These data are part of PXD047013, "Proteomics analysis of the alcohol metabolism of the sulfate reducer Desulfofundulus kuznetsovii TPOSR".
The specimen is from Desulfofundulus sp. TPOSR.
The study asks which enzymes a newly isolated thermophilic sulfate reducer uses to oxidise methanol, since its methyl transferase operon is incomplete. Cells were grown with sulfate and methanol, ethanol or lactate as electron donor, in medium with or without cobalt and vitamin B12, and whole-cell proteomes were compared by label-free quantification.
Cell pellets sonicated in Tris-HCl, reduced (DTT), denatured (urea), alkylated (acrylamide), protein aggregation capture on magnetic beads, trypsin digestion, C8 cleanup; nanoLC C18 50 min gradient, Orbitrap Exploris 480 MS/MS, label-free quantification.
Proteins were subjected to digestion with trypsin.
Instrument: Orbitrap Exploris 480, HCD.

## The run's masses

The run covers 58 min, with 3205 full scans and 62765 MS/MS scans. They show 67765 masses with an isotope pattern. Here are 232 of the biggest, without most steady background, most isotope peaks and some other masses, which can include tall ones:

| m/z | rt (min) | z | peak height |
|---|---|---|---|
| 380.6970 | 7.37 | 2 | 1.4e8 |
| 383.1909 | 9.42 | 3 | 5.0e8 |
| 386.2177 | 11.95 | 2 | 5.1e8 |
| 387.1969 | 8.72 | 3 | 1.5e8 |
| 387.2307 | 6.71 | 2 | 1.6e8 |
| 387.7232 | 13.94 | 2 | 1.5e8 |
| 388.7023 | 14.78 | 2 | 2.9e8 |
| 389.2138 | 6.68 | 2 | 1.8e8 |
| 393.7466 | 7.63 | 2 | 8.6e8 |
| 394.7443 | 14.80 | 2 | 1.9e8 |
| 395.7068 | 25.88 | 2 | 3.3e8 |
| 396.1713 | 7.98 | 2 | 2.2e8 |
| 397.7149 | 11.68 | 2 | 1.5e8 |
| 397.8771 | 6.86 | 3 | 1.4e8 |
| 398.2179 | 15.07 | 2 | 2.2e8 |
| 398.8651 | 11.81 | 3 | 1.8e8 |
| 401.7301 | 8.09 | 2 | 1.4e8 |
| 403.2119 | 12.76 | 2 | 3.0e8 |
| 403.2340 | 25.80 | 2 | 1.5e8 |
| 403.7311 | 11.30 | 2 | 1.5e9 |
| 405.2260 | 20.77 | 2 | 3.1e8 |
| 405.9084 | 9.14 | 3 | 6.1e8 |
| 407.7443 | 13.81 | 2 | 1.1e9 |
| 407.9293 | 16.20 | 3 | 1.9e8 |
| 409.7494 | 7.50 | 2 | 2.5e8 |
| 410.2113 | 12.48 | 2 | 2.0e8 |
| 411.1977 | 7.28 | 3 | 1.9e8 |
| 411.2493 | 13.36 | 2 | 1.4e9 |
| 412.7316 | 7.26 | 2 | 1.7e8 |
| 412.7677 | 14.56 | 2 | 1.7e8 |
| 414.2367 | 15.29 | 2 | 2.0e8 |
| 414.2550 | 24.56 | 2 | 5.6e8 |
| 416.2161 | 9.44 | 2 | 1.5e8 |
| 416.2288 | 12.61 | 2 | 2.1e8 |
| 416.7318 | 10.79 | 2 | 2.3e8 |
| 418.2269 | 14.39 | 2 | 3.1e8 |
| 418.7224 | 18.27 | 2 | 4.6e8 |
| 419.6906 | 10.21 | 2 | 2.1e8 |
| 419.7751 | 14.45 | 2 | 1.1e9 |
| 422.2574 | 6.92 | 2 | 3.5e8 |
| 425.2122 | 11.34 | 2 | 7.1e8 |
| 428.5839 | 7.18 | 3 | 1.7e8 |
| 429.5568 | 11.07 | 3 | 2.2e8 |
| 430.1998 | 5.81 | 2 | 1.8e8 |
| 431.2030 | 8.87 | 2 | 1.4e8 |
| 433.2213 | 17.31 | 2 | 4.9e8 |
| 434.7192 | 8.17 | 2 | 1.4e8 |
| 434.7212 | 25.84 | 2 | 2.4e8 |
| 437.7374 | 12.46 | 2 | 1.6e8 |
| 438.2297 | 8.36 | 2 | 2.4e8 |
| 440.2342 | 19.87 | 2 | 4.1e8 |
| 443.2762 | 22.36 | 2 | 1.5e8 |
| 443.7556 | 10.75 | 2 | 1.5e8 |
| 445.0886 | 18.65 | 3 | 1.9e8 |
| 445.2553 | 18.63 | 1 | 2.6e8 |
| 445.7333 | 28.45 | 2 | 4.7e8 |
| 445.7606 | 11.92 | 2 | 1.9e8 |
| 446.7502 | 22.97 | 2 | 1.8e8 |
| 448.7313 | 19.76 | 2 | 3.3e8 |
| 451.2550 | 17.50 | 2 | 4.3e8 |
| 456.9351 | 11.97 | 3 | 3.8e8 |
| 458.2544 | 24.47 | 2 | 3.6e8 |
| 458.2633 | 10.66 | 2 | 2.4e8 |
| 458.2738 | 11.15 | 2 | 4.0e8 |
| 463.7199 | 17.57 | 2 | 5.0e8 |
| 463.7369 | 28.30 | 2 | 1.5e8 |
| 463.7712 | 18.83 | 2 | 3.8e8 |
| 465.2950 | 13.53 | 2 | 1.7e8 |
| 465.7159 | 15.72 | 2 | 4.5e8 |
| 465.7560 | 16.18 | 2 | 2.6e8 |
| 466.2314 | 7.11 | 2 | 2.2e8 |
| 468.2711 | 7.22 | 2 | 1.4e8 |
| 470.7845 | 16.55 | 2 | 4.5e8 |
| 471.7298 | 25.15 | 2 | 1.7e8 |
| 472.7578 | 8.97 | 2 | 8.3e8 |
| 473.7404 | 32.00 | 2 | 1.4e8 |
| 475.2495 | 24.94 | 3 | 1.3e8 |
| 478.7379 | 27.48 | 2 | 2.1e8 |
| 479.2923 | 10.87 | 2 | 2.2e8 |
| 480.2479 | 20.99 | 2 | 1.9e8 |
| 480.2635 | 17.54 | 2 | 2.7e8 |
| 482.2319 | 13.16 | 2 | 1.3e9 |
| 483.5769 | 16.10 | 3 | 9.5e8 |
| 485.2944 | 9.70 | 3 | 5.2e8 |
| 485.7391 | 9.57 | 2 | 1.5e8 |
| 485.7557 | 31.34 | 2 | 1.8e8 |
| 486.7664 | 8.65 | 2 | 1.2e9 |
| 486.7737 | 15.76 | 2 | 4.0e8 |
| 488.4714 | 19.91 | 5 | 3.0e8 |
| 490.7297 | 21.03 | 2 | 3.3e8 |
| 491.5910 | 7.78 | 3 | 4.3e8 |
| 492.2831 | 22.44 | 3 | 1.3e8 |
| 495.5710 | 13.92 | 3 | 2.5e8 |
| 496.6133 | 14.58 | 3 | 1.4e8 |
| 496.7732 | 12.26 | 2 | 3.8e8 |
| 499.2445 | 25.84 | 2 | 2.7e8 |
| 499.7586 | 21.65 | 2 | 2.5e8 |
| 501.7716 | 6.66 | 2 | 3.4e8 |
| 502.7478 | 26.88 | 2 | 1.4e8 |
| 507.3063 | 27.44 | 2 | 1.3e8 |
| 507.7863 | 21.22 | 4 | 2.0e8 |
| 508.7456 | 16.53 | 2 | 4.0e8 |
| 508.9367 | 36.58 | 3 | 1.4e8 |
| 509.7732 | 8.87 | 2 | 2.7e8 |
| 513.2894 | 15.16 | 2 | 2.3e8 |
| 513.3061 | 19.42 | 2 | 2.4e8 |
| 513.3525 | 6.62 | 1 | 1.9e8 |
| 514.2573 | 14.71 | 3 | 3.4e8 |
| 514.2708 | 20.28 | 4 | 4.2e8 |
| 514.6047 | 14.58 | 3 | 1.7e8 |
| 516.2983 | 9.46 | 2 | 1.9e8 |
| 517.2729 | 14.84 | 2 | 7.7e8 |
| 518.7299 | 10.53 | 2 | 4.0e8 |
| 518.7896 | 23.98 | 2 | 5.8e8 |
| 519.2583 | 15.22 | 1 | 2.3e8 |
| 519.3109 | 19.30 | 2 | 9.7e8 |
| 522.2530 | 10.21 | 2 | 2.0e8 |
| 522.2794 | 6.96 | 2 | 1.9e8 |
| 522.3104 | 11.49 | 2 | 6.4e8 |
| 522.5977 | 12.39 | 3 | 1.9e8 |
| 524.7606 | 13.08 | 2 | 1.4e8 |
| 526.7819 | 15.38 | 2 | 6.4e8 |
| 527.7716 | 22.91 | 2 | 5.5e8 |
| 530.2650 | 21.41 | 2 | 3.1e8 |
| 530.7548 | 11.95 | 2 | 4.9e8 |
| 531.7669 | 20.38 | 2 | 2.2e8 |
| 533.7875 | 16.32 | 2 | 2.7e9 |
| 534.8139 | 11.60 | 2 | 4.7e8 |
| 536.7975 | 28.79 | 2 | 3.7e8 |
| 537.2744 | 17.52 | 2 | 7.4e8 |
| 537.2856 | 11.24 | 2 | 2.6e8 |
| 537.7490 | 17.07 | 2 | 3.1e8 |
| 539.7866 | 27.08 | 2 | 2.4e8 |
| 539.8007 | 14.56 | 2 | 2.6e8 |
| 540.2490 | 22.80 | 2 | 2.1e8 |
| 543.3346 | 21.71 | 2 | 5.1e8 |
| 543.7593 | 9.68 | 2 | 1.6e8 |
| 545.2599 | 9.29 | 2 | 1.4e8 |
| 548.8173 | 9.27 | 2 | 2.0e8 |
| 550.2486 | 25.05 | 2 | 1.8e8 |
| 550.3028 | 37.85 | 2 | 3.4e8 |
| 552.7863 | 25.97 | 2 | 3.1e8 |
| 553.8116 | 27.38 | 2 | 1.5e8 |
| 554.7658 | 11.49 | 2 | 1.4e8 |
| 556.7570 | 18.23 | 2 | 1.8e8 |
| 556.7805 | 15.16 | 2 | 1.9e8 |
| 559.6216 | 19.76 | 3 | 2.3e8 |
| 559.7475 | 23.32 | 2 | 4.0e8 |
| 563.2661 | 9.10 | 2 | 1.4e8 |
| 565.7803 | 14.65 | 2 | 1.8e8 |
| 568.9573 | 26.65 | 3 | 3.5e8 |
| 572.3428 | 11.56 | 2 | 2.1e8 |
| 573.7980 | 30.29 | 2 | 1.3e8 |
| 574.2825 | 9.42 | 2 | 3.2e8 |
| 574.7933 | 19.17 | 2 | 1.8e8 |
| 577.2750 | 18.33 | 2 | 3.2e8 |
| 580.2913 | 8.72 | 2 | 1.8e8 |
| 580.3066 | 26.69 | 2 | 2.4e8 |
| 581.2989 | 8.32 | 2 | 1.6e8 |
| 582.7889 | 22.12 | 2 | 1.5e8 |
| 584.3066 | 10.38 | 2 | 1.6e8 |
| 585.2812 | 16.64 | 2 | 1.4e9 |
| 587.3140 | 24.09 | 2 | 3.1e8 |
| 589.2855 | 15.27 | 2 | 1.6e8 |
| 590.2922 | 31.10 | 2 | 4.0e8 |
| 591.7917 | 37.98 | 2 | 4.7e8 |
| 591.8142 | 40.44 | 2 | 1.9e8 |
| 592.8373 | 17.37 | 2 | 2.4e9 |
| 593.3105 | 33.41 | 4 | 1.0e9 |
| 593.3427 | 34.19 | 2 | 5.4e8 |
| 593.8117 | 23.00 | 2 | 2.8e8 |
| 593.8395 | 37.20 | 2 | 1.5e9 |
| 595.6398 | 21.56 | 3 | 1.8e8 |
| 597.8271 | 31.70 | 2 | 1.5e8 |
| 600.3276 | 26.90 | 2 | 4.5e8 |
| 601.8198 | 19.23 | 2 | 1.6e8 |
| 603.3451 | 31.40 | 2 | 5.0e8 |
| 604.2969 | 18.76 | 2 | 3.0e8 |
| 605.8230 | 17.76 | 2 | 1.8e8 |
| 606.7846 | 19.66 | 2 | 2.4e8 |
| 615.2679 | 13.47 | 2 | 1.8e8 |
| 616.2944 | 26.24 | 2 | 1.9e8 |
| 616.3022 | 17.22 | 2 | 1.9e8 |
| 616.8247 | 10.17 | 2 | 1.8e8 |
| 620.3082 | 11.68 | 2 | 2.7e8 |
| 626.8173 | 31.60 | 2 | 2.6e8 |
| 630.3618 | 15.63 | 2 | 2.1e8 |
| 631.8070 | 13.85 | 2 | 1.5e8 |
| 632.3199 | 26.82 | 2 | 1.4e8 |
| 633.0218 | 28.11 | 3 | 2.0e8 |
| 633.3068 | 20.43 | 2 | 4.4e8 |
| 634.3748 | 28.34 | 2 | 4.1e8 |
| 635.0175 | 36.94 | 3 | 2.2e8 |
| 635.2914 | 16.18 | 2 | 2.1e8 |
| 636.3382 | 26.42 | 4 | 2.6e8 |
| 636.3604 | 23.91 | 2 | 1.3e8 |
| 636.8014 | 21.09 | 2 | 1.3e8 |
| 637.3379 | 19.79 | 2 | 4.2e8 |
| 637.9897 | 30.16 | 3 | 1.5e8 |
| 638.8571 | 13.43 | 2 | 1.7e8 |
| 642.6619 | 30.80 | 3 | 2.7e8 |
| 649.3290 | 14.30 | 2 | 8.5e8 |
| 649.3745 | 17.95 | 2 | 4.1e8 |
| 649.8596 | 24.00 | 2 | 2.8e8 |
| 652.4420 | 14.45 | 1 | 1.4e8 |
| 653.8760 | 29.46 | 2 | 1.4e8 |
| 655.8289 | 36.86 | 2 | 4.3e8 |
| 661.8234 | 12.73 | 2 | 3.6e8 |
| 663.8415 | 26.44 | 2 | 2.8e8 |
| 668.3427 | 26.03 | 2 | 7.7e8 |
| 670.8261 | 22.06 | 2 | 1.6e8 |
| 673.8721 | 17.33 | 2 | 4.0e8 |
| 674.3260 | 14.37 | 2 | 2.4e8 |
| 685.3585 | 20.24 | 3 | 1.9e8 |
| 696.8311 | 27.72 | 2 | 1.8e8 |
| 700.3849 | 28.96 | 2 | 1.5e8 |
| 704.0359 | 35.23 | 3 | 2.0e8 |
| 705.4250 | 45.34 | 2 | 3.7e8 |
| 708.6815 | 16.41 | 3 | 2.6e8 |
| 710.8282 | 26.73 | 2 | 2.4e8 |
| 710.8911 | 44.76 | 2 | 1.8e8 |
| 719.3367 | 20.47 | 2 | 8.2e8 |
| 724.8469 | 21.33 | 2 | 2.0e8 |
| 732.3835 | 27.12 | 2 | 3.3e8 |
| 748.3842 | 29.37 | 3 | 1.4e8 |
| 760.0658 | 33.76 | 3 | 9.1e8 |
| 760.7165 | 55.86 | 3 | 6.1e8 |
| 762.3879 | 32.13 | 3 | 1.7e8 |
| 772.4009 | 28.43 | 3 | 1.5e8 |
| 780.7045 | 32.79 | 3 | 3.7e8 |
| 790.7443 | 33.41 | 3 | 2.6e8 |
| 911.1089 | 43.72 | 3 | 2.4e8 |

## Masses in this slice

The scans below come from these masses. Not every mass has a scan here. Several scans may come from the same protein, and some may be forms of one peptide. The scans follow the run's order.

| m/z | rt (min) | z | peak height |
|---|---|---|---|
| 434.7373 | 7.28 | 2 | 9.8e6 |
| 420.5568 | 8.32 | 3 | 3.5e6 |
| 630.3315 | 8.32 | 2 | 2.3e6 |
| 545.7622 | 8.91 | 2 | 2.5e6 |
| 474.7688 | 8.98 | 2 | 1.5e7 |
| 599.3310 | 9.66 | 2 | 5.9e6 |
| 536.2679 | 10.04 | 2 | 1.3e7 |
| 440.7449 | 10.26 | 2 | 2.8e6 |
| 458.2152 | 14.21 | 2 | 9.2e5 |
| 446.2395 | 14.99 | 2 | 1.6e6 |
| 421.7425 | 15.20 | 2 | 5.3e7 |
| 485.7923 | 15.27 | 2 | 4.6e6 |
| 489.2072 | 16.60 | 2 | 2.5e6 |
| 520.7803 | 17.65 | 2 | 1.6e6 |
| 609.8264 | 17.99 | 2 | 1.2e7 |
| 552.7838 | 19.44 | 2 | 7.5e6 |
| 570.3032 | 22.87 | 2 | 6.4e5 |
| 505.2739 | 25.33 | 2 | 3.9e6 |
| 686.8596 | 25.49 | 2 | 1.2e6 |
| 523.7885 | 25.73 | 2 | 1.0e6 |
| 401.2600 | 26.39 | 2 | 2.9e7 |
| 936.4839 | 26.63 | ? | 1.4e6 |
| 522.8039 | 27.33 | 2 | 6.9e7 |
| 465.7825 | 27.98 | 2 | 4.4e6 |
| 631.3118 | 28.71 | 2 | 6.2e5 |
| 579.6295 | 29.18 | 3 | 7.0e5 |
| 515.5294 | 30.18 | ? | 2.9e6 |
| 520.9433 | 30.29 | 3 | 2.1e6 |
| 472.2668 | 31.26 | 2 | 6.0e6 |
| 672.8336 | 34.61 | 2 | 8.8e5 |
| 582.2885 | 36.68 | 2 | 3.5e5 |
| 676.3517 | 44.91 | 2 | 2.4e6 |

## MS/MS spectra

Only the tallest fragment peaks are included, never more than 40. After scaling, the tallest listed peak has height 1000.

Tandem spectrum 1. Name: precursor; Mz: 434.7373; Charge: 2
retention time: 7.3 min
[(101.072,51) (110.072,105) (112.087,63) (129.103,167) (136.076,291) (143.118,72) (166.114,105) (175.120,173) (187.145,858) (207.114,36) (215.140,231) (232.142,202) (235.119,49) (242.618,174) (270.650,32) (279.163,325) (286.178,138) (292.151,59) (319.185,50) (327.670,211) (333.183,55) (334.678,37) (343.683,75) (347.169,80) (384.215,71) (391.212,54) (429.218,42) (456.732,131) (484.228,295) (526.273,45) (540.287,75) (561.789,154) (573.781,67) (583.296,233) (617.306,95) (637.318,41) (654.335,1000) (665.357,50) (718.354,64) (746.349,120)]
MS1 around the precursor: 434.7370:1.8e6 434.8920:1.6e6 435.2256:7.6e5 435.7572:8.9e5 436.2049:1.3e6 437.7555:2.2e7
Identified fragments: 175.120 is y1 +R | 232.142 is y2 +G | 347.169 is y3 +D | 484.228 is y4 +H | 242.618 is y4^2+ | 583.296 is y5 +V | 292.151 is y5^2+ | 654.335 is y6 +A | 327.670 is y6^2+ | 384.215 is y7^2+ +L | 215.140 is b2 +TL | 286.178 is b3 +A | 187.145 is a2 | 110.072 is imm(H) | 112.087 is imm(R-NH3)
Peptide matches:
* TLAVHDGR | 50%
* TIAVHDGR | 50%

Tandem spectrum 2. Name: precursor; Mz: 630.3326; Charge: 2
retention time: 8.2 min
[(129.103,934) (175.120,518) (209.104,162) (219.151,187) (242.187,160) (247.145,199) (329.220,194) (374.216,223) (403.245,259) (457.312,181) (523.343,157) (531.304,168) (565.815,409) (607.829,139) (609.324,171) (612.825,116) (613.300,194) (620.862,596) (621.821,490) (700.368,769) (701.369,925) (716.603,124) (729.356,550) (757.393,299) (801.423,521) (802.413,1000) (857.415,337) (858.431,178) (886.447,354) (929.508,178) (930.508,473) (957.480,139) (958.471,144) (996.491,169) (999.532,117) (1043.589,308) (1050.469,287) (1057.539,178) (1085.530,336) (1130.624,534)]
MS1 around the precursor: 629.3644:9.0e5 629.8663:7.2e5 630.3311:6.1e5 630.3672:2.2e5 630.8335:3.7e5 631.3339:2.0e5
Identified fragments: 175.120 is y1 +R | 374.216 is y3 +AQ | 729.356 is y6 +PEE | 857.415 is y7 +Q | 247.145 is b2 +FV | 403.245 is b3 +R | 531.304 is b4 +Q | 757.393 is b6 +PE | 886.447 is b7 +E | 957.480 is b8 +A | 1085.530 is b9 +Q | 996.491 is y8-NH3 | 219.151 is a2 | 621.821 is precursor-NH3^2+
Peptide matches:
* FVRQPEEAQR | 99%

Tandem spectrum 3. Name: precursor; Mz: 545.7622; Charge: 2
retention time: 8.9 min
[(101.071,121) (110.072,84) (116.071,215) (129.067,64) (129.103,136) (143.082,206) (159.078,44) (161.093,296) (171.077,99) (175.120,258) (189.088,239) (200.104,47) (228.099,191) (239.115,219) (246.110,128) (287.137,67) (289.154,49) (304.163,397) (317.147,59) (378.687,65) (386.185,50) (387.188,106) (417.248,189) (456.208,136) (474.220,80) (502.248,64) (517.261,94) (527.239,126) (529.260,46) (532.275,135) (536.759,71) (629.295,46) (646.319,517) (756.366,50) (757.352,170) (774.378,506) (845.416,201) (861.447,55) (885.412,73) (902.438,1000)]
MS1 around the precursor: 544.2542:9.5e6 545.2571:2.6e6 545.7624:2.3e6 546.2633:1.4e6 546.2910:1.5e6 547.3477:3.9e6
Identified fragments: 175.120 is y1 +R | 304.163 is y2 +E | 417.248 is y3 +L | 532.275 is y4 +D | 646.319 is y5 +N | 774.378 is y6 +Q | 845.416 is y7 +A | 902.438 is y8 +G | 502.248 is y9^2+ +T | 189.088 is b2 +ST | 246.110 is b3 +G | 317.147 is b4 +A | 287.137 is y2-NH3 | 629.295 is y5-NH3 | 756.366 is y6-H2O | 757.352 is y6-NH3 | 378.687 is y6-H2O^2+ | 885.412 is y8-NH3 | 171.077 is b2-H2O | 228.099 is b3-H2O | 161.093 is a2 | 289.154 is a4 | 536.759 is precursor-H2O^2+ | 129.067 is internal GA | 159.078 is internal TG | 200.104 is internal AQ | 101.071 is imm(Q)
Peptide matches:
* STGAQNDLER | 99%

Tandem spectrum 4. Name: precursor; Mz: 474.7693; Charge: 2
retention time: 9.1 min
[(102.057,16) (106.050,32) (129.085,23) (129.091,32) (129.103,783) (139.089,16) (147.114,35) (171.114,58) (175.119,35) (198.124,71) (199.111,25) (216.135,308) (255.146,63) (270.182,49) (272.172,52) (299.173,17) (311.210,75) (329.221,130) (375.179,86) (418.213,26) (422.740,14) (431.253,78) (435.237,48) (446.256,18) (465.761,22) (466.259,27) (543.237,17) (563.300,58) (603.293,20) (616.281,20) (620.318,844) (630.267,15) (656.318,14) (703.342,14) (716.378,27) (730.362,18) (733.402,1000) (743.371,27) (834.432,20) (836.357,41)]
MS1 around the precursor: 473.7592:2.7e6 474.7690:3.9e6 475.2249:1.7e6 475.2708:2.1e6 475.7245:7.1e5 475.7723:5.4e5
Identified fragments: 175.119 is y1 +R | 272.172 is y2 +P | 435.237 is y3 +Y | 563.300 is y4 +Q | 620.318 is y5 +G | 733.402 is y6 +I | 431.253 is y7^2+ +K | 216.135 is b2 +SK | 329.221 is b3 +I | 255.146 is y2-NH3 | 418.213 is y3-NH3 | 603.293 is y5-NH3 | 716.378 is y6-NH3 | 422.740 is y7-NH3^2+ | 198.124 is b2-H2O | 199.111 is b2-NH3 | 311.210 is b3-H2O | 465.761 is precursor-H2O^2+ | 466.259 is precursor-NH3^2+ | 171.114 is internal IG | 299.173 is internal IGQ
Peptide matches:
* SKIGQYPR | 99%

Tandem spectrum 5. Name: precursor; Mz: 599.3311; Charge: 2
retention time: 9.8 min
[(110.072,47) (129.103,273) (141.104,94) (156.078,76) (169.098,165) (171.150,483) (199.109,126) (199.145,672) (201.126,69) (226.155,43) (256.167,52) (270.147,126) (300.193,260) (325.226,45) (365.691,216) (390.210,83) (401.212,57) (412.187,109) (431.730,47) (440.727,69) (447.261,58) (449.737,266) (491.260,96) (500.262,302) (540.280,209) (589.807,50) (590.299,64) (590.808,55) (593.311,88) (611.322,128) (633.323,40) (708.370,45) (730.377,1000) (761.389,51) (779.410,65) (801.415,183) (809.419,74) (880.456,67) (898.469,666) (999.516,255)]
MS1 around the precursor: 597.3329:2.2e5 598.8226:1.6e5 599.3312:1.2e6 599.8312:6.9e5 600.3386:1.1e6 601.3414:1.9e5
Identified fragments: nothing assigned
Peptide matches: no reliable match

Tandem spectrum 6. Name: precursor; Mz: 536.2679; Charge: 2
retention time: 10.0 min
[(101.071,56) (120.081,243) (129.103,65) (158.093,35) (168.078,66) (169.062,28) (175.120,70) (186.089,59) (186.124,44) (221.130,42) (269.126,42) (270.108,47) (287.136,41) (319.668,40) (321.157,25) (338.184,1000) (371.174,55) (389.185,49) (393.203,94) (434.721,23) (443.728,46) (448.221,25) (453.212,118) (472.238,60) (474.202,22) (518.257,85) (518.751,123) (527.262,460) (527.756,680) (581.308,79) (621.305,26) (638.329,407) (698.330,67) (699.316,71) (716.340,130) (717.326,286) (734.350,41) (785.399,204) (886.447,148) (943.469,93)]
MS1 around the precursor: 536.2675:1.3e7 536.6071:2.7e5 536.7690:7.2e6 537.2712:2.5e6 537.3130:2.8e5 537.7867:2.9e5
Identified fragments: 175.120 is y1 +R | 338.184 is y2 +Y | 453.212 is y3 +D | 581.308 is y4 +K | 638.329 is y5 +G | 319.668 is y5^2+ | 785.399 is y6 +F | 393.203 is y6^2+ | 886.447 is y7 +T | 443.728 is y7^2+ | 943.469 is y8 +G | 472.238 is y8^2+ | 186.089 is b2 +QG | 287.136 is b3 +T | 734.350 is b7 | 321.157 is y2-NH3 | 621.305 is y5-NH3 | 434.721 is y7-H2O^2+ | 168.078 is b2-H2O | 169.062 is b2-NH3 | 269.126 is b3-H2O | 270.108 is b3-NH3 | 474.202 is b5-NH3 | 716.340 is b7-H2O | 717.326 is b7-NH3 | 101.071 is a1 | 158.093 is a2 | 527.262 is precursor-H2O^2+ | 527.756 is precursor-NH3^2+ | 186.124 is internal GK | 448.221 is internal FGKD | 120.081 is imm(F)
Peptide matches:
* QGTFGKDYR | 99%

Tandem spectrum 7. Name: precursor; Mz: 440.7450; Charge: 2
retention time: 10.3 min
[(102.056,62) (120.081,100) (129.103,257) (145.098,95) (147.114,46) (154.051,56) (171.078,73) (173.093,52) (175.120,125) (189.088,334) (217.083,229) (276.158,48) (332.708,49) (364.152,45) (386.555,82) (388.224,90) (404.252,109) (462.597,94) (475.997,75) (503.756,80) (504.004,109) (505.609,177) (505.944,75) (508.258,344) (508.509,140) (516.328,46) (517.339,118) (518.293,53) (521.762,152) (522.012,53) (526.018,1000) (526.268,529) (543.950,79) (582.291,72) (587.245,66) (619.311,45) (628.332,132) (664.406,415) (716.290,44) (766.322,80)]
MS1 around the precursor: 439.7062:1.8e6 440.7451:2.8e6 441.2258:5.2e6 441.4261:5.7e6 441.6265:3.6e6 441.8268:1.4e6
Identified fragments: 147.114 is y1 +K | 276.158 is y2 +E | 404.252 is y3 +K | 517.339 is y4 +L | 664.406 is y5 +F | 332.708 is y5^2+ | 217.083 is b2 +SE | 364.152 is b3 +F | 129.103 is y1-H2O | 388.224 is y6-H2O^2+ | 189.088 is a2 | 102.056 is imm(E) | 120.081 is imm(F)
Peptide matches:
* SEFLKEK | 98%

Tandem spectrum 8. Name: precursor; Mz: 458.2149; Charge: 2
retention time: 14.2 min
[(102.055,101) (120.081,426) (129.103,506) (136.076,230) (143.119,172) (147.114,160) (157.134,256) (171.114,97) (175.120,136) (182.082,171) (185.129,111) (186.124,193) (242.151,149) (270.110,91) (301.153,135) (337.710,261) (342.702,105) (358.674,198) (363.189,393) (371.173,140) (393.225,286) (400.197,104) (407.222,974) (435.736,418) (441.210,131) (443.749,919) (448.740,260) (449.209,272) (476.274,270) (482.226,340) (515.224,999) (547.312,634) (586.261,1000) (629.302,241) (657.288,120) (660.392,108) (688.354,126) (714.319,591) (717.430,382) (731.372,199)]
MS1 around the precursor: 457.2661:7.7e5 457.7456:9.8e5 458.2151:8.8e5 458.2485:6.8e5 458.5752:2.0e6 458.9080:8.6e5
Compared with scan 6, this peptide measures about 156.11 Da lighter. Moved by the same mass: that scan's y2 to 182.082 (y1 here), y5 to 482.226 (y4 here), y6 to 629.302 (y5 here).
Identified fragments: 182.082 is y1 +Y | 482.226 is y4 +GKD | 629.302 is y5 +F | 270.110 is b3-NH3 | 301.153 is b6-H2O^2+ | 358.674 is b7-H2O^2+ | 449.209 is precursor-H2O^2+ | 120.081 is imm(F) | 136.076 is imm(Y)
Peptide matches:
* QGTFGKDY | 60%

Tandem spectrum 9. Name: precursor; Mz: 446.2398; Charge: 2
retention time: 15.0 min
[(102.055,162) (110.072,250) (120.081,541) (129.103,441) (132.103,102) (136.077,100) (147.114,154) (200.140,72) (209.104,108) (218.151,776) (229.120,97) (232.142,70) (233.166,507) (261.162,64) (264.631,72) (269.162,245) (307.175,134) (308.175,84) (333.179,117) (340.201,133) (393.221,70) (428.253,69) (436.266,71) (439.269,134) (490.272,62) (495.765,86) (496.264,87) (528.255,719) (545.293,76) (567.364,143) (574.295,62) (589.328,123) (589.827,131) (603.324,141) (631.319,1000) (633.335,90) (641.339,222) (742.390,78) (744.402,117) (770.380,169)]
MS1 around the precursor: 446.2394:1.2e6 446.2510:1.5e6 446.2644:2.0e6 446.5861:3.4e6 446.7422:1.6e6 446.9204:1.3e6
Identified fragments: 232.142 is y2 +GR | 574.295 is y5 +NVE | 631.319 is y6 +G | 744.402 is y7 +I | 261.162 is b2 +FI | 233.166 is a2 | 102.055 is imm(E) | 120.081 is imm(F)
Peptide matches:
* FIGNVEGR | 95%

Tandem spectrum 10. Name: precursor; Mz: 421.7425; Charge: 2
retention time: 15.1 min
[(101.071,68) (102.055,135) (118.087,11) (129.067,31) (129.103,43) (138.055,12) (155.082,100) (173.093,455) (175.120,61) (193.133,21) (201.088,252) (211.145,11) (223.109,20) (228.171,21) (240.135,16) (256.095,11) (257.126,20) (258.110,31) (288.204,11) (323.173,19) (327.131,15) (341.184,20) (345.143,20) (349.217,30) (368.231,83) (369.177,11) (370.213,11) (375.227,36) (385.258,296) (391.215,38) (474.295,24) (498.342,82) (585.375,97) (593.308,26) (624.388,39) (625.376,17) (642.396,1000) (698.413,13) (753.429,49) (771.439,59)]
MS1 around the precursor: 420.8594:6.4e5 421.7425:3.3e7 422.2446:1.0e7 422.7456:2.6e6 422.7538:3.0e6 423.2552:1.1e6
Identified fragments: 175.120 is y1 +R | 288.204 is y2 +L | 385.258 is y3 +P | 498.342 is y4 +L | 585.375 is y5 +S | 642.396 is y6 +G | 771.439 is y7 +E | 201.088 is b2 +AE | 258.110 is b3 +G | 345.143 is b4 +S | 368.231 is y3-NH3 | 624.388 is y6-H2O | 625.376 is y6-NH3 | 753.429 is y7-H2O | 327.131 is b4-H2O | 173.093 is a2 | 211.145 is internal LP | 102.055 is imm(E)
Peptide matches:
* AEGSLPLR | 99%

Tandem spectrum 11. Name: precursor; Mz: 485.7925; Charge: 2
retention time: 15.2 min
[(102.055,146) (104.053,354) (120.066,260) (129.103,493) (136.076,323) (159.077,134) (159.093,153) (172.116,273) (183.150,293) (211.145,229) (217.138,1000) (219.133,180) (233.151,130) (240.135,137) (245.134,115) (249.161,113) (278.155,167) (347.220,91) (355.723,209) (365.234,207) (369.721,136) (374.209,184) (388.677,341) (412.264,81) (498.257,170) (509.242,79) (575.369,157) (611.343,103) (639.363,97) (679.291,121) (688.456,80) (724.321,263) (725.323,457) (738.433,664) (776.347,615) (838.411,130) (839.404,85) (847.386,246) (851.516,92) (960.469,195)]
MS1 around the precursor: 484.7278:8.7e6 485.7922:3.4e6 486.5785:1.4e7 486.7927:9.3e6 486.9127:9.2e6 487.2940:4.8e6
Identified fragments: 120.066 is y1 +T | 233.151 is y2 +I | 365.234 is b3 +KHV | 575.369 is b5 +PI | 738.433 is b6 +Y | 369.721 is b6^2+ | 851.516 is b7 +I | 102.055 is y1-H2O | 347.220 is b3-H2O | 374.209 is internal PIY | 136.076 is imm(Y)
Peptide matches:
* KHVPIYIT | 95%

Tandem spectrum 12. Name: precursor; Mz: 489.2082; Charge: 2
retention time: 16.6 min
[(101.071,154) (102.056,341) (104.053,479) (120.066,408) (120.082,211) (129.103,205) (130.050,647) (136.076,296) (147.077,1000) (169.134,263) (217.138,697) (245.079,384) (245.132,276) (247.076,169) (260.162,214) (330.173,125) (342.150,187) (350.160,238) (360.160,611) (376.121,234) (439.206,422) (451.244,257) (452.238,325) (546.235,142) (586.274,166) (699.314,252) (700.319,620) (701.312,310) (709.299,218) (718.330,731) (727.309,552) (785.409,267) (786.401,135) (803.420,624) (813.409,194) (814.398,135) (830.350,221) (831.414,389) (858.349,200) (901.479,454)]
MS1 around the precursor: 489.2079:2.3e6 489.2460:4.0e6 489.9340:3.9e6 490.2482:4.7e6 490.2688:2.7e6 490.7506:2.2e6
Identified fragments: 120.066 is y1 +T | 245.079 is b2 +ED | 727.309 is b5 +RYY | 858.349 is b6 +M | 830.350 is y6-H2O | 546.235 is b4-H2O | 709.299 is b5-H2O | 102.056 is a1 | 699.314 is a5 | 104.053 is imm(M) | 136.076 is imm(Y)
Peptide matches:
* EDRYYMT | 80%

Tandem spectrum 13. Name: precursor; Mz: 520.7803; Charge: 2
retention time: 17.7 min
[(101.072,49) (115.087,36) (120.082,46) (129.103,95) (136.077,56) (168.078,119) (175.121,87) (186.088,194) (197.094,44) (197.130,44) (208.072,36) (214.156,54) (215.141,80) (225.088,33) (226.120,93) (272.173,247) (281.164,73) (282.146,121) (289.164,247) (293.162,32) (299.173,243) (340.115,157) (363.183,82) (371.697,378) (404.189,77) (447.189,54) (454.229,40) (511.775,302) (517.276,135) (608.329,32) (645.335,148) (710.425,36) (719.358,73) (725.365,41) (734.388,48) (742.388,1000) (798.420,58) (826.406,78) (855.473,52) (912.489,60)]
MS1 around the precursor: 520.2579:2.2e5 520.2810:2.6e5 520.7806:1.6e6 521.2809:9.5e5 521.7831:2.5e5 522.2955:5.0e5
Identified fragments: 175.121 is y1 +R | 289.164 is y2 +N | 404.189 is y3 +N(+0.98) | 517.276 is y4 +I | 645.335 is y5 +Q | 742.388 is y6 +P | 371.697 is y6^2+ | 855.473 is y7 +L | 912.489 is y8 +G | 186.088 is b2 +QG | 299.173 is b3 +L | 725.365 is y6-NH3 | 363.183 is y6-NH3^2+ | 168.078 is b2-H2O | 281.164 is b3-H2O | 282.146 is b3-NH3 | 734.388 is b7-H2O | 101.072 is a1 | 511.775 is precursor-H2O^2+ | 226.120 is internal PQ | 454.229 is internal PQIN(+0.98)
Peptide matches:
* QGLPQIN(+0.98)NR | 95%

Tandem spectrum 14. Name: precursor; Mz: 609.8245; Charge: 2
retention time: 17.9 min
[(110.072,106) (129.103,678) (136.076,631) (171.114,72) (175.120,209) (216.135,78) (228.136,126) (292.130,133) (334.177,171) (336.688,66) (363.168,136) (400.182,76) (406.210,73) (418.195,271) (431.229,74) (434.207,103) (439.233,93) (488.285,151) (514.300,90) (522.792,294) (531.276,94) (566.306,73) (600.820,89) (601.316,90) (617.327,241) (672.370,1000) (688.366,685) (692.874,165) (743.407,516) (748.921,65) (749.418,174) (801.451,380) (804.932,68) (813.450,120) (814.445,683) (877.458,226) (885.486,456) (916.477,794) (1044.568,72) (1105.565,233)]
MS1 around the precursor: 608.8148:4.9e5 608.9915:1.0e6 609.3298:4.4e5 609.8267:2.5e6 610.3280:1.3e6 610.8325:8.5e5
Identified fragments: 175.120 is y1 +R | 488.285 is y4 +ALE | 617.327 is y5 +E | 688.366 is y6 +A | 801.451 is y7 +I | 916.477 is y8 +D | 1044.568 is y9 +K | 522.792 is y9^2+ | 566.306 is y10^2+ +S | 418.195 is b4 | 531.276 is b5 +I | 400.182 is b4-H2O | 600.820 is precursor-H2O^2+ | 601.316 is precursor-H2O^2+ isotope
Peptide matches:
* SSKDIAEALER | 99%

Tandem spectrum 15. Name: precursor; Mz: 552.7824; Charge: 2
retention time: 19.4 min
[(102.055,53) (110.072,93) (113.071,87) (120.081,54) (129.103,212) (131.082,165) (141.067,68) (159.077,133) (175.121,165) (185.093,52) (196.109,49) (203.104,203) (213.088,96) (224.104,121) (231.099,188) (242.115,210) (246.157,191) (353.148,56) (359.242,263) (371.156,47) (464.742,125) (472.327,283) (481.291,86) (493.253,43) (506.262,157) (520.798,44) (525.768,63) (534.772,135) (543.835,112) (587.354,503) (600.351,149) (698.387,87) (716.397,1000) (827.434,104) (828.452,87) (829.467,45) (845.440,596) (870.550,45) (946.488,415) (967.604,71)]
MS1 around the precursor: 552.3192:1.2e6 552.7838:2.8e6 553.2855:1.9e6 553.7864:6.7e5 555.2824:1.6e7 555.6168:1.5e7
Identified fragments: 175.121 is y1 +R | 246.157 is y2 +A | 359.242 is y3 +L | 472.327 is y4 +I | 587.354 is y5 +D | 716.397 is y6 +E | 845.440 is y7 +E | 946.488 is y8 +T | 159.077 is b2 +GT | 698.387 is y6-H2O | 827.434 is y7-H2O | 464.742 is y8-H2O^2+ | 141.067 is b2-H2O | 242.115 is b3-H2O | 371.156 is b4-H2O | 131.082 is a2 | 185.093 is internal TT-H2O | 203.104 is internal TT | 213.088 is internal TE-H2O | 231.099 is internal TE | 102.055 is imm(E)
Peptide matches:
* GTTEEDILAR | 99%

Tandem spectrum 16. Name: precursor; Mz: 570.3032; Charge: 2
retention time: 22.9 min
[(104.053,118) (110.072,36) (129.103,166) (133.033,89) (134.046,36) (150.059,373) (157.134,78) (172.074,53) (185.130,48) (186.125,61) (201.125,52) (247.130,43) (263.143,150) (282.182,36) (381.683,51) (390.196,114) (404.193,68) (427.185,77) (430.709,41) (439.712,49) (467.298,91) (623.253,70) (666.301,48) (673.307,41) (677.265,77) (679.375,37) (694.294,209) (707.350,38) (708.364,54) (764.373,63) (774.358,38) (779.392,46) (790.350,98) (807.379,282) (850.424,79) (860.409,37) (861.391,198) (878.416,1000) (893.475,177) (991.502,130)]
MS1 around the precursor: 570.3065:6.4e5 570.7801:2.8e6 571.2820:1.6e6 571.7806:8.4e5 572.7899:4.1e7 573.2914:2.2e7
Identified fragments: 134.046 is y1 +D | 247.130 is y2 +L | 673.307 is y6 | 186.125 is b2 +GK | 467.298 is b5 +PLA | 679.375 is b7 +PD | 893.475 is b9 +VD
Peptide matches:
* GKPLAPDVDLD | 80%

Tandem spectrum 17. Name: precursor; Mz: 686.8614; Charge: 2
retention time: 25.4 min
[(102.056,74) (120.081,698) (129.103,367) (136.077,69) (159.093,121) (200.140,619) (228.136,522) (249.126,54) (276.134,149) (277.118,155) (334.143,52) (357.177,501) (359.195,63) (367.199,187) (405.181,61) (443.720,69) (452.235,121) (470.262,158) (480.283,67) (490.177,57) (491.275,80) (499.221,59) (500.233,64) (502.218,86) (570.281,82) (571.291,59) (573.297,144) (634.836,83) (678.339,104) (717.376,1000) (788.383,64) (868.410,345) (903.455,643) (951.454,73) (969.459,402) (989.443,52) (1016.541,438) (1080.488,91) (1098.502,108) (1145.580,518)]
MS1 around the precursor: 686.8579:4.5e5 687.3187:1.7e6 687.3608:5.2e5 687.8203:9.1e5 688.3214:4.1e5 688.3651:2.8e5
Identified fragments: 491.275 is y4 | 717.376 is y6 +PE | 359.195 is y6^2+ | 903.455 is y7 +W | 452.235 is y7^2+ | 1016.541 is y8 +I | 1145.580 is y9 +E | 573.297 is y9^2+ | 228.136 is b2 +NI | 357.177 is b3 +E | 470.262 is b4 +I | 443.720 is y7-NH3^2+ | 200.140 is a2 | 678.339 is precursor-NH3^2+ | 102.056 is imm(E) | 159.093 is imm(W)
Peptide matches:
* NIEIWPEKGMR | 99%

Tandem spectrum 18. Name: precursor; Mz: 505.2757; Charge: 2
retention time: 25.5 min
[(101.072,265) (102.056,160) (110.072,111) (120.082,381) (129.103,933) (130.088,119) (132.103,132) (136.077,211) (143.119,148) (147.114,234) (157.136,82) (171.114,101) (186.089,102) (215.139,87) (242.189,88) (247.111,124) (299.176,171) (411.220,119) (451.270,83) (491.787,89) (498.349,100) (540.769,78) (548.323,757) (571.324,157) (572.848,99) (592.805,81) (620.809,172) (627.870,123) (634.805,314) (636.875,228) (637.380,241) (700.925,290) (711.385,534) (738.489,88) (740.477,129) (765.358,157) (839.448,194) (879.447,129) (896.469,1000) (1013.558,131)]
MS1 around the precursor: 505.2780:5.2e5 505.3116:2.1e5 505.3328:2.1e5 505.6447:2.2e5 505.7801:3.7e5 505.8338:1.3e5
Identified fragments: 451.270 is y3 +RLY | 548.323 is y4 +P | 711.385 is y5 +Y | 839.448 is y6 +Q | 896.469 is y7 +G | 171.114 is b2 +IG | 299.176 is b3 +Q | 879.447 is y7-NH3 | 143.119 is a2 | 101.072 is imm(Q) | 136.077 is imm(Y)
Peptide matches:
* IGQYPRLY | 90%

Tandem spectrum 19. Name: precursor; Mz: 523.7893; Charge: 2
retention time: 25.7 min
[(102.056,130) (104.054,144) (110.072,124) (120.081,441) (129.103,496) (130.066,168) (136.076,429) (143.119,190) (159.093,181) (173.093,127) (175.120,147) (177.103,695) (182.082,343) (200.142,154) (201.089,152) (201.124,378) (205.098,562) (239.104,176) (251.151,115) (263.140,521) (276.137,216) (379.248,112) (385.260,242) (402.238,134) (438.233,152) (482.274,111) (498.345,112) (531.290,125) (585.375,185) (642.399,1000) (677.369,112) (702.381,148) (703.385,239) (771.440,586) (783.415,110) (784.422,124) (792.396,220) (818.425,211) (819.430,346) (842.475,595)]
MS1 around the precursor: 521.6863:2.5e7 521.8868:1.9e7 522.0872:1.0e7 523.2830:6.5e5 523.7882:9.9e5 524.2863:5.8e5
Against scan 10, this peptide measures about 204.09 Da heavier. The peaks in common include scan 10's y1, y3, y4, y5, y6 and y7.
Identified fragments: 175.120 is y1 +R | 385.260 is y3 +PL | 498.345 is y4 +L | 585.375 is y5 +S | 642.399 is y6 +G | 771.440 is y7 +E | 842.475 is y8 +A | 205.098 is b2 +GF | 276.137 is b3 +A | 177.103 is a2 | 173.093 is internal AE-CO | 201.089 is internal AE | 201.124 is internal SL | 102.056 is imm(E) | 120.081 is imm(F)
Peptide matches:
* GFAEGSLPLR | 99%

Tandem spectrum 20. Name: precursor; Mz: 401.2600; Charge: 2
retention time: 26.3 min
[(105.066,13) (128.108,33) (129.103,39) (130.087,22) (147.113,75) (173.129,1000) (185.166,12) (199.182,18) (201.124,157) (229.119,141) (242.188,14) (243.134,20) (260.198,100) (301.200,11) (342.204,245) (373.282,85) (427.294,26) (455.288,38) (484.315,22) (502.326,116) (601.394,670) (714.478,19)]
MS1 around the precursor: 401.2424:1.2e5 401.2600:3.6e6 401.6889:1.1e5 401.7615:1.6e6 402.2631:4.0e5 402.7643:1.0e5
Identified fragments: 147.113 is y1 +K | 260.198 is y2 +I | 373.282 is y3 +L | 502.326 is y4 +E | 601.394 is y5 +V | 301.200 is y5^2+ | 714.478 is y6 +I | 201.124 is b2 +SI | 129.103 is y1-H2O | 130.087 is y1-NH3 | 242.188 is y2-H2O | 484.315 is y4-H2O | 173.129 is a2 | 229.119 is internal VE | 243.134 is internal EL | 342.204 is internal IVE | 455.288 is internal IVEL
Peptide matches:
* SIVELIK | 99%

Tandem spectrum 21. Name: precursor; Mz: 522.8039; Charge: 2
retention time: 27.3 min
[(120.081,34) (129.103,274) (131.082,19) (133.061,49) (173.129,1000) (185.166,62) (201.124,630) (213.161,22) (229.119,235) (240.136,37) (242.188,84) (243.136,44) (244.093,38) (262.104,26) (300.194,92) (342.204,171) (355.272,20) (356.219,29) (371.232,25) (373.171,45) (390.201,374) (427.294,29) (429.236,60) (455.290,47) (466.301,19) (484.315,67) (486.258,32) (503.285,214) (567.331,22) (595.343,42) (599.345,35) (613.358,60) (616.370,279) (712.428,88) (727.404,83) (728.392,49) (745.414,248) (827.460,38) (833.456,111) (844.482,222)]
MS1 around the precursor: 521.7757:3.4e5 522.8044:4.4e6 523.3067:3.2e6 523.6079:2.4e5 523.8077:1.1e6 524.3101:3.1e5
Compared with scan 20, the neutral mass is about 243.09 Da heavier. Recurring here: scan 20's b2. Moved by the same mass: that scan's y1 to 390.201 (y3 here), y2 to 503.285 (y4 here), y3 to 616.370 (y5 here), y4 to 745.414 (y6 here), y5 to 844.482 (y7 here).
Identified fragments: 133.061 is y1 +N | 262.104 is y2 +E | 390.201 is y3 +K | 503.285 is y4 +I | 616.370 is y5 +L | 745.414 is y6 +E | 844.482 is y7 +V | 201.124 is b2 +SI | 300.194 is b3 +V | 429.236 is b4 +E | 244.093 is y2-H2O | 373.171 is y3-NH3 | 486.258 is y4-NH3 | 599.345 is y5-NH3 | 727.404 is y6-H2O | 728.392 is y6-NH3 | 827.460 is y7-NH3 | 173.129 is a2 | 185.166 is internal IV-CO | 213.161 is internal IV | 229.119 is internal VE | 242.188 is internal IK | 243.136 is internal EL | 342.204 is internal IVE | 355.272 is internal LIK | 356.219 is internal ELI | 371.232 is internal IKE | 455.290 is internal IVEL | 484.315 is internal ELIK
Peptide matches:
* SIVELIKEN | 99%

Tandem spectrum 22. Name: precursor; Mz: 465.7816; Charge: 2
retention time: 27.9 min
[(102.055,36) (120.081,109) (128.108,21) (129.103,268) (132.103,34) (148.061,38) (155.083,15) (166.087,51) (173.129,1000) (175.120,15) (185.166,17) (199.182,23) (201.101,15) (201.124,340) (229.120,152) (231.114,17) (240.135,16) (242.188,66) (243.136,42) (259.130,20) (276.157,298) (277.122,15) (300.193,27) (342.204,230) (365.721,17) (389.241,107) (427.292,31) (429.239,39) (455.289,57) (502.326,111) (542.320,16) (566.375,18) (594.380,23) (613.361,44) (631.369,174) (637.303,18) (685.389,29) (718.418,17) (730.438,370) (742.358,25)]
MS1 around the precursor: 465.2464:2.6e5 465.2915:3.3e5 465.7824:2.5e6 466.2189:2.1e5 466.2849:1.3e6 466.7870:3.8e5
Relative to scan 21, the neutral mass is about 114.04 Da lighter. Recurring here: that scan's b2, b3 and b4. Shifted by that mass: that scan's y2 to 148.061 (y1 here), y3 to 276.157 (y2 here), y4 to 389.241 (y3 here), y5 to 502.326 (y4 here), y6 to 631.369 (y5 here).
Identified fragments: 148.061 is y1 +E | 276.157 is y2 +K | 389.241 is y3 +I | 502.326 is y4 +L | 631.369 is y5 +E | 730.438 is y6 +V | 365.721 is y6^2+ | 201.124 is b2 +SI | 300.193 is b3 +V | 429.239 is b4 +E | 542.320 is b5 +L | 259.130 is y2-NH3 | 613.361 is y5-H2O | 173.129 is a2 | 229.120 is internal VE | 242.188 is internal IK | 243.136 is internal EL | 342.204 is internal IVE | 455.289 is internal IVEL | 102.055 is imm(E)
Peptide matches:
* SIVELIKE | 99%

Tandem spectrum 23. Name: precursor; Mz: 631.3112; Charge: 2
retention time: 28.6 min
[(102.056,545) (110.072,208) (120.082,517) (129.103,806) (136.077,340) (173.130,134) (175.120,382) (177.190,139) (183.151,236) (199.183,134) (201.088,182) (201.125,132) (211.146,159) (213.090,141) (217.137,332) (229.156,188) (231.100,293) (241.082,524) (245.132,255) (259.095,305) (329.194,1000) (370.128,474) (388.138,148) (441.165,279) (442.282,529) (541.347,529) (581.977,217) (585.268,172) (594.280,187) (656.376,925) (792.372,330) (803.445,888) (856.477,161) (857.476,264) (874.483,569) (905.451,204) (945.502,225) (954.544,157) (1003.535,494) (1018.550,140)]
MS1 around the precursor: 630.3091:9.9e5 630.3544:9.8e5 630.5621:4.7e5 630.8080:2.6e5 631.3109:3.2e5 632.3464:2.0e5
Identified fragments: 175.120 is y1 +R | 329.194 is y3 +PG | 442.282 is y4 +L | 541.347 is y5 +V | 656.376 is y6 +D | 803.445 is y7 +F | 874.483 is y8 +A | 1003.535 is y9 +E | 259.095 is b2 +EE | 388.138 is b3 +E | 856.477 is y8-H2O | 241.082 is b2-H2O | 370.128 is b3-H2O | 441.165 is b4-H2O | 102.056 is a1 | 231.100 is a2 | 183.151 is internal LP-CO | 201.088 is internal EA | 211.146 is internal LP | 120.082 is imm(F)
Peptide matches:
* EEEAFDVLPGR | 99%

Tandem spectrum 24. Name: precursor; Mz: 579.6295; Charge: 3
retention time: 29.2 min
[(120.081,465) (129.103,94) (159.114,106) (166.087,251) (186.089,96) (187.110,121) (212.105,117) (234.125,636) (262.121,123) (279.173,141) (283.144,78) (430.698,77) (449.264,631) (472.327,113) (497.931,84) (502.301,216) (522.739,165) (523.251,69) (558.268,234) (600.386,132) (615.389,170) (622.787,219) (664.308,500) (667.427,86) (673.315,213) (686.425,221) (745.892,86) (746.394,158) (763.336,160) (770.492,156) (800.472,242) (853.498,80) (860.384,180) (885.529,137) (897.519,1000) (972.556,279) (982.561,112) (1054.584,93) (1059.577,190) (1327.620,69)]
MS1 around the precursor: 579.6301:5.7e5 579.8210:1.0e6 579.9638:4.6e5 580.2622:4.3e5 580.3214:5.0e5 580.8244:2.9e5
Identified fragments: 166.087 is y1 +F | 279.173 is y2 +L | 558.268 is b11^2+ | 622.787 is b12^2+ +E | 673.315 is b13^2+ +T | 1327.620 is b13-H2O | 664.308 is b13-H2O^2+ | 120.081 is imm(F)
Peptide matches:
* VALGHHADDQAETILF | 90%

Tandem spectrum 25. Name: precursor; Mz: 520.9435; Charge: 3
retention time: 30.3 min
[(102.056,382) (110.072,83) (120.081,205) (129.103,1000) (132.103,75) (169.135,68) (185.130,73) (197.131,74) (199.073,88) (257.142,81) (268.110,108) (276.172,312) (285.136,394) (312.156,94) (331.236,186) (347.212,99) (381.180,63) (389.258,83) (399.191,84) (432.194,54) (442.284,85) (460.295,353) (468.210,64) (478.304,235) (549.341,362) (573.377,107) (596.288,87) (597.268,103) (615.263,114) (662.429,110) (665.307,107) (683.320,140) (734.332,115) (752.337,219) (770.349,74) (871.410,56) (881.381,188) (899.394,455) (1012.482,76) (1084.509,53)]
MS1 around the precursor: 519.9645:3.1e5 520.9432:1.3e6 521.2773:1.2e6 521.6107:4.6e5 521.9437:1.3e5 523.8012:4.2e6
Identified fragments: nothing assigned
Peptide matches: no peptide assigned

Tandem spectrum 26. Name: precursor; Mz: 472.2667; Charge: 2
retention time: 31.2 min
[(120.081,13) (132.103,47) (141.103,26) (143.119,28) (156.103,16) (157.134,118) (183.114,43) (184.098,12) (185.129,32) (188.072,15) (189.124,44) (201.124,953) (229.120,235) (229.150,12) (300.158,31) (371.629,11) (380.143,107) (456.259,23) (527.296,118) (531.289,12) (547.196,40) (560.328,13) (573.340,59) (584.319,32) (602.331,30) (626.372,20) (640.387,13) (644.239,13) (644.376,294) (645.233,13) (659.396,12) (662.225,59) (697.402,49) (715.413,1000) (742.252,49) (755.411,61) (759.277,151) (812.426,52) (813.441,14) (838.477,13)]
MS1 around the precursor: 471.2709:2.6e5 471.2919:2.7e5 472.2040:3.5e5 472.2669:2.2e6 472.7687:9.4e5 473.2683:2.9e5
Identified fragments: 132.103 is y1 +L | 189.124 is y2 +G | 573.340 is y5 +RLD | 644.376 is y6 +A | 715.413 is y7 +A | 229.120 is b2 +DL | 300.158 is b3 +A | 527.296 is b5 +AR | 640.387 is b6 +L | 755.411 is b7 +D | 812.426 is b8 +G | 626.372 is y6-H2O | 697.402 is y7-H2O | 201.124 is a2 | 157.134 is internal LA-CO | 185.129 is internal LA | 456.259 is internal ARLD
Peptide matches:
* DLAARLDGL | 99%

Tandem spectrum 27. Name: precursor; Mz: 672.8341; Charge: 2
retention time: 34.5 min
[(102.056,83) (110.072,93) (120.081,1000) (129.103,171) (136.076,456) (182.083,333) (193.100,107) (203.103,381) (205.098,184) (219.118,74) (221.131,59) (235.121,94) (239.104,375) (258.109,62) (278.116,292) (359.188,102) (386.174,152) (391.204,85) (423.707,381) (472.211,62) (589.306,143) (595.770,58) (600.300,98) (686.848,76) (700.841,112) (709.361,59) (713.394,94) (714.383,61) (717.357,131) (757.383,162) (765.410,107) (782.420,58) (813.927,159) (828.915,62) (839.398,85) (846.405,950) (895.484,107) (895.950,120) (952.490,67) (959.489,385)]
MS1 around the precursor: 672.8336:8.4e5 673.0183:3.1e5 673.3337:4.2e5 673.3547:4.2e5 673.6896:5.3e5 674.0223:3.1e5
Identified fragments: 182.083 is y1 +Y | 239.104 is y2 +G | 386.174 is y3 +F | 589.306 is b5 | 359.188 is b6^2+ +Q | 846.405 is b7 +E | 423.707 is b7^2+ | 959.489 is b8 +L | 219.118 is a2 | 205.098 is internal FG | 258.109 is internal QE | 102.056 is imm(E) | 120.081 is imm(F) | 136.076 is imm(Y)
Peptide matches:
* M(+15.99)VKDVQELFGY | 99%

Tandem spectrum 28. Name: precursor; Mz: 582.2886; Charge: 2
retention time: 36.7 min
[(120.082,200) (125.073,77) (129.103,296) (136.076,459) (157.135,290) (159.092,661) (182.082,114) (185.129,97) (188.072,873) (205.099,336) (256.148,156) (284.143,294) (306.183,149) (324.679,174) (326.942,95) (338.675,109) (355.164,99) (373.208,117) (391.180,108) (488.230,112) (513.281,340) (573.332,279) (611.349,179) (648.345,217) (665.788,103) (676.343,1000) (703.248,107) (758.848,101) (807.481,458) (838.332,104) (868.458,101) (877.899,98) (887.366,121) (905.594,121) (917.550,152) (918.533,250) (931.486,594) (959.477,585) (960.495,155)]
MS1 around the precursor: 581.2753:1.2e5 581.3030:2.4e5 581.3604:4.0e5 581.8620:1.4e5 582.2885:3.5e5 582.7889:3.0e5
Identified fragments: 205.099 is y1 +W | 391.180 is y2 +W | 488.230 is y3 +P | 513.281 is b4 | 676.343 is b5 +Y | 338.675 is b5^2+ | 959.477 is b7 +PW | 648.345 is a5 | 931.486 is a7 | 136.076 is imm(Y) | 159.092 is imm(W)
Peptide matches:
* LRNEYPWW | 90%

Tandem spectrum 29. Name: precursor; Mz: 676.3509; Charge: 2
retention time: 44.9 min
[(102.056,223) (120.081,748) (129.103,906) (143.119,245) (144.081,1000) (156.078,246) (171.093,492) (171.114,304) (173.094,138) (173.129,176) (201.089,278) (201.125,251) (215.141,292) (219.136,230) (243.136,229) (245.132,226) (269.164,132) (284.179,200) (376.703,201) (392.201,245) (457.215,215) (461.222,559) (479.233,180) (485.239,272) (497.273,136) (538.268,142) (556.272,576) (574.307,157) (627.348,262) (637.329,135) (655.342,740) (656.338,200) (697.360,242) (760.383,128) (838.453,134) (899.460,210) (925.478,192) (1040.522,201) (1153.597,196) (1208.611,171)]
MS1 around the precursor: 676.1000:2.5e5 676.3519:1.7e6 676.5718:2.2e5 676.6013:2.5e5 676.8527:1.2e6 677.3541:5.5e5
Identified fragments: 219.136 is y2 +IS | 697.360 is y6 | 171.114 is b2 +AV | 556.272 is b7 | 655.342 is b8 +V | 899.460 is b10 +PF | 201.125 is y2-H2O | 538.268 is b7-H2O | 637.329 is b8-H2O | 143.119 is a2 | 627.348 is a8 | 392.201 is internal PFF | 479.233 is internal PFFS | 102.056 is imm(E) | 120.081 is imm(F)
Peptide matches:
* AVAGEAGVPFFSIS | 80%

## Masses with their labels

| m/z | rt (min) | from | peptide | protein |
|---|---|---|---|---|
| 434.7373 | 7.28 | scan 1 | TLAVHDGR (I or L uncertain) | rpsS |
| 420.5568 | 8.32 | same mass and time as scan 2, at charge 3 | FVRQPEEAQR | 4Fe-4S dicluster domain-containing protein (A0A1M6DM77) |
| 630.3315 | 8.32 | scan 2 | FVRQPEEAQR | 4Fe-4S dicluster domain-containing protein (A0A1M6DM77) |
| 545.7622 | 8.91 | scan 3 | STGAQNDLER | ftsH |
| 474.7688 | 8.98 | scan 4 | SKIGQYPR | cas7b |
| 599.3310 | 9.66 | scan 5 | unknown | - |
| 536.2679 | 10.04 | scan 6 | QGTFGKDYR | cas7b |
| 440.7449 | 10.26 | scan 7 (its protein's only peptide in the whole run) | SEFLKEK | Radical SAM core domain-containing protein (A0A1M6I5S7) (rests on one peptide) |
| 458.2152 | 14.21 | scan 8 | QGTFGKDY (uncertain) | cas7b, if the peptide is right |
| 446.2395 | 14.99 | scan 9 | FIGNVEGR | plsX |
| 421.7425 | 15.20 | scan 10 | AEGSLPLR | 4Fe-4S dicluster domain-containing protein (A0A1M6DM77) |
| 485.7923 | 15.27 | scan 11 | KHVPIYIT | rpsS |
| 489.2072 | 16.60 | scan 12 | EDRYYMT (uncertain) | ftsH, if the peptide is right |
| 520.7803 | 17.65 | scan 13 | QGLPQIN(+0.98)NR | S-layer homology domain-containing protein (A0A1M6KQ64) |
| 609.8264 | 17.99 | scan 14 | SSKDIAEALER | rplI |
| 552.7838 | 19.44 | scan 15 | GTTEEDILAR | siroheme decarboxylase (A0A1M6L7D8) |
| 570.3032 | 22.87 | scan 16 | GKPLAPDVDLD (uncertain) | ftsH, if the peptide is right |
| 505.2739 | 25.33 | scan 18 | IGQYPRLY | cas7b |
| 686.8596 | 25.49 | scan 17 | NIEIWPEKGMR | Anaerobic selenocysteine-containing dehydrogenase (A0A1M6E7A2) |
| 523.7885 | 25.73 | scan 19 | GFAEGSLPLR | 4Fe-4S dicluster domain-containing protein (A0A1M6DM77) |
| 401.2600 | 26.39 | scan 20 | SIVELIK | 4Fe-4S dicluster domain-containing protein (A0A1M6DM77) |
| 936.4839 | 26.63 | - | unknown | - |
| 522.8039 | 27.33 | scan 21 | SIVELIKEN | 4Fe-4S dicluster domain-containing protein (A0A1M6DM77) |
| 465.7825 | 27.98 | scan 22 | SIVELIKE | 4Fe-4S dicluster domain-containing protein (A0A1M6DM77) |
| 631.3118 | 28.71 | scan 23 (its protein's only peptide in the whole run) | EEEAFDVLPGR | Cytoskeleton protein RodZ-like C-terminal domain-containing protein (A0A1M6B7U5) (rests on one peptide) |
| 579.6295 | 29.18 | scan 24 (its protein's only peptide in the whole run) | VALGHHADDQAETILF | tilS (rests on one peptide) |
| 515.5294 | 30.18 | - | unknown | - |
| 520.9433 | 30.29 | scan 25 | unknown | - |
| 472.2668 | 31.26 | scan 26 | DLAARLDGL | rplI |
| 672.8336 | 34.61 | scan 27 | M(+15.99)VKDVQELFGY | 4Fe-4S dicluster domain-containing protein (A0A1M6DM77) |
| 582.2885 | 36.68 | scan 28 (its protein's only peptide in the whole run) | LRNEYPWW | Membrane associated serine protease, rhomboid family (A0A1M6IHL1) (rests on one peptide) |
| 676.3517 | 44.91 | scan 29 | AVAGEAGVPFFSIS (uncertain) | ftsH, if the peptide is right |

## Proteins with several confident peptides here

- Scans 1 and 11: 2 peptides of Small ribosomal subunit protein uS19 (rpsS, A0A1M6G877, Desulfofundulus thermosubterraneus). These scans cover residues 48-63 of its 94 residues.
- Scans 2, 10, 19, 20, 21, 22 and 27: 7 peptides of 4Fe-4S dicluster domain-containing protein (SAMN02745219_00971, A0A1M6DM77, Desulfofundulus thermosubterraneus). These scans cover residues 26-35, 40-49, 82-90 and 281-291 of its 320 residues.
- Scans 4, 6 and 18: 3 peptides of Type I-B CRISPR-associated protein Cas7/Csh2 (cas7b, A0A6N7ITF1, Desulfofundulus thermobenzoicus). These scans cover residues 158-166 and 221-230 of its 322 residues. Scan 8 may belong here too.
- Scans 14 and 26: 2 peptides of Large ribosomal subunit protein bL9 (rplI, A0A1M6D412, Desulfofundulus thermosubterraneus). These scans cover residues 67-75 and 94-104 of its 149 residues.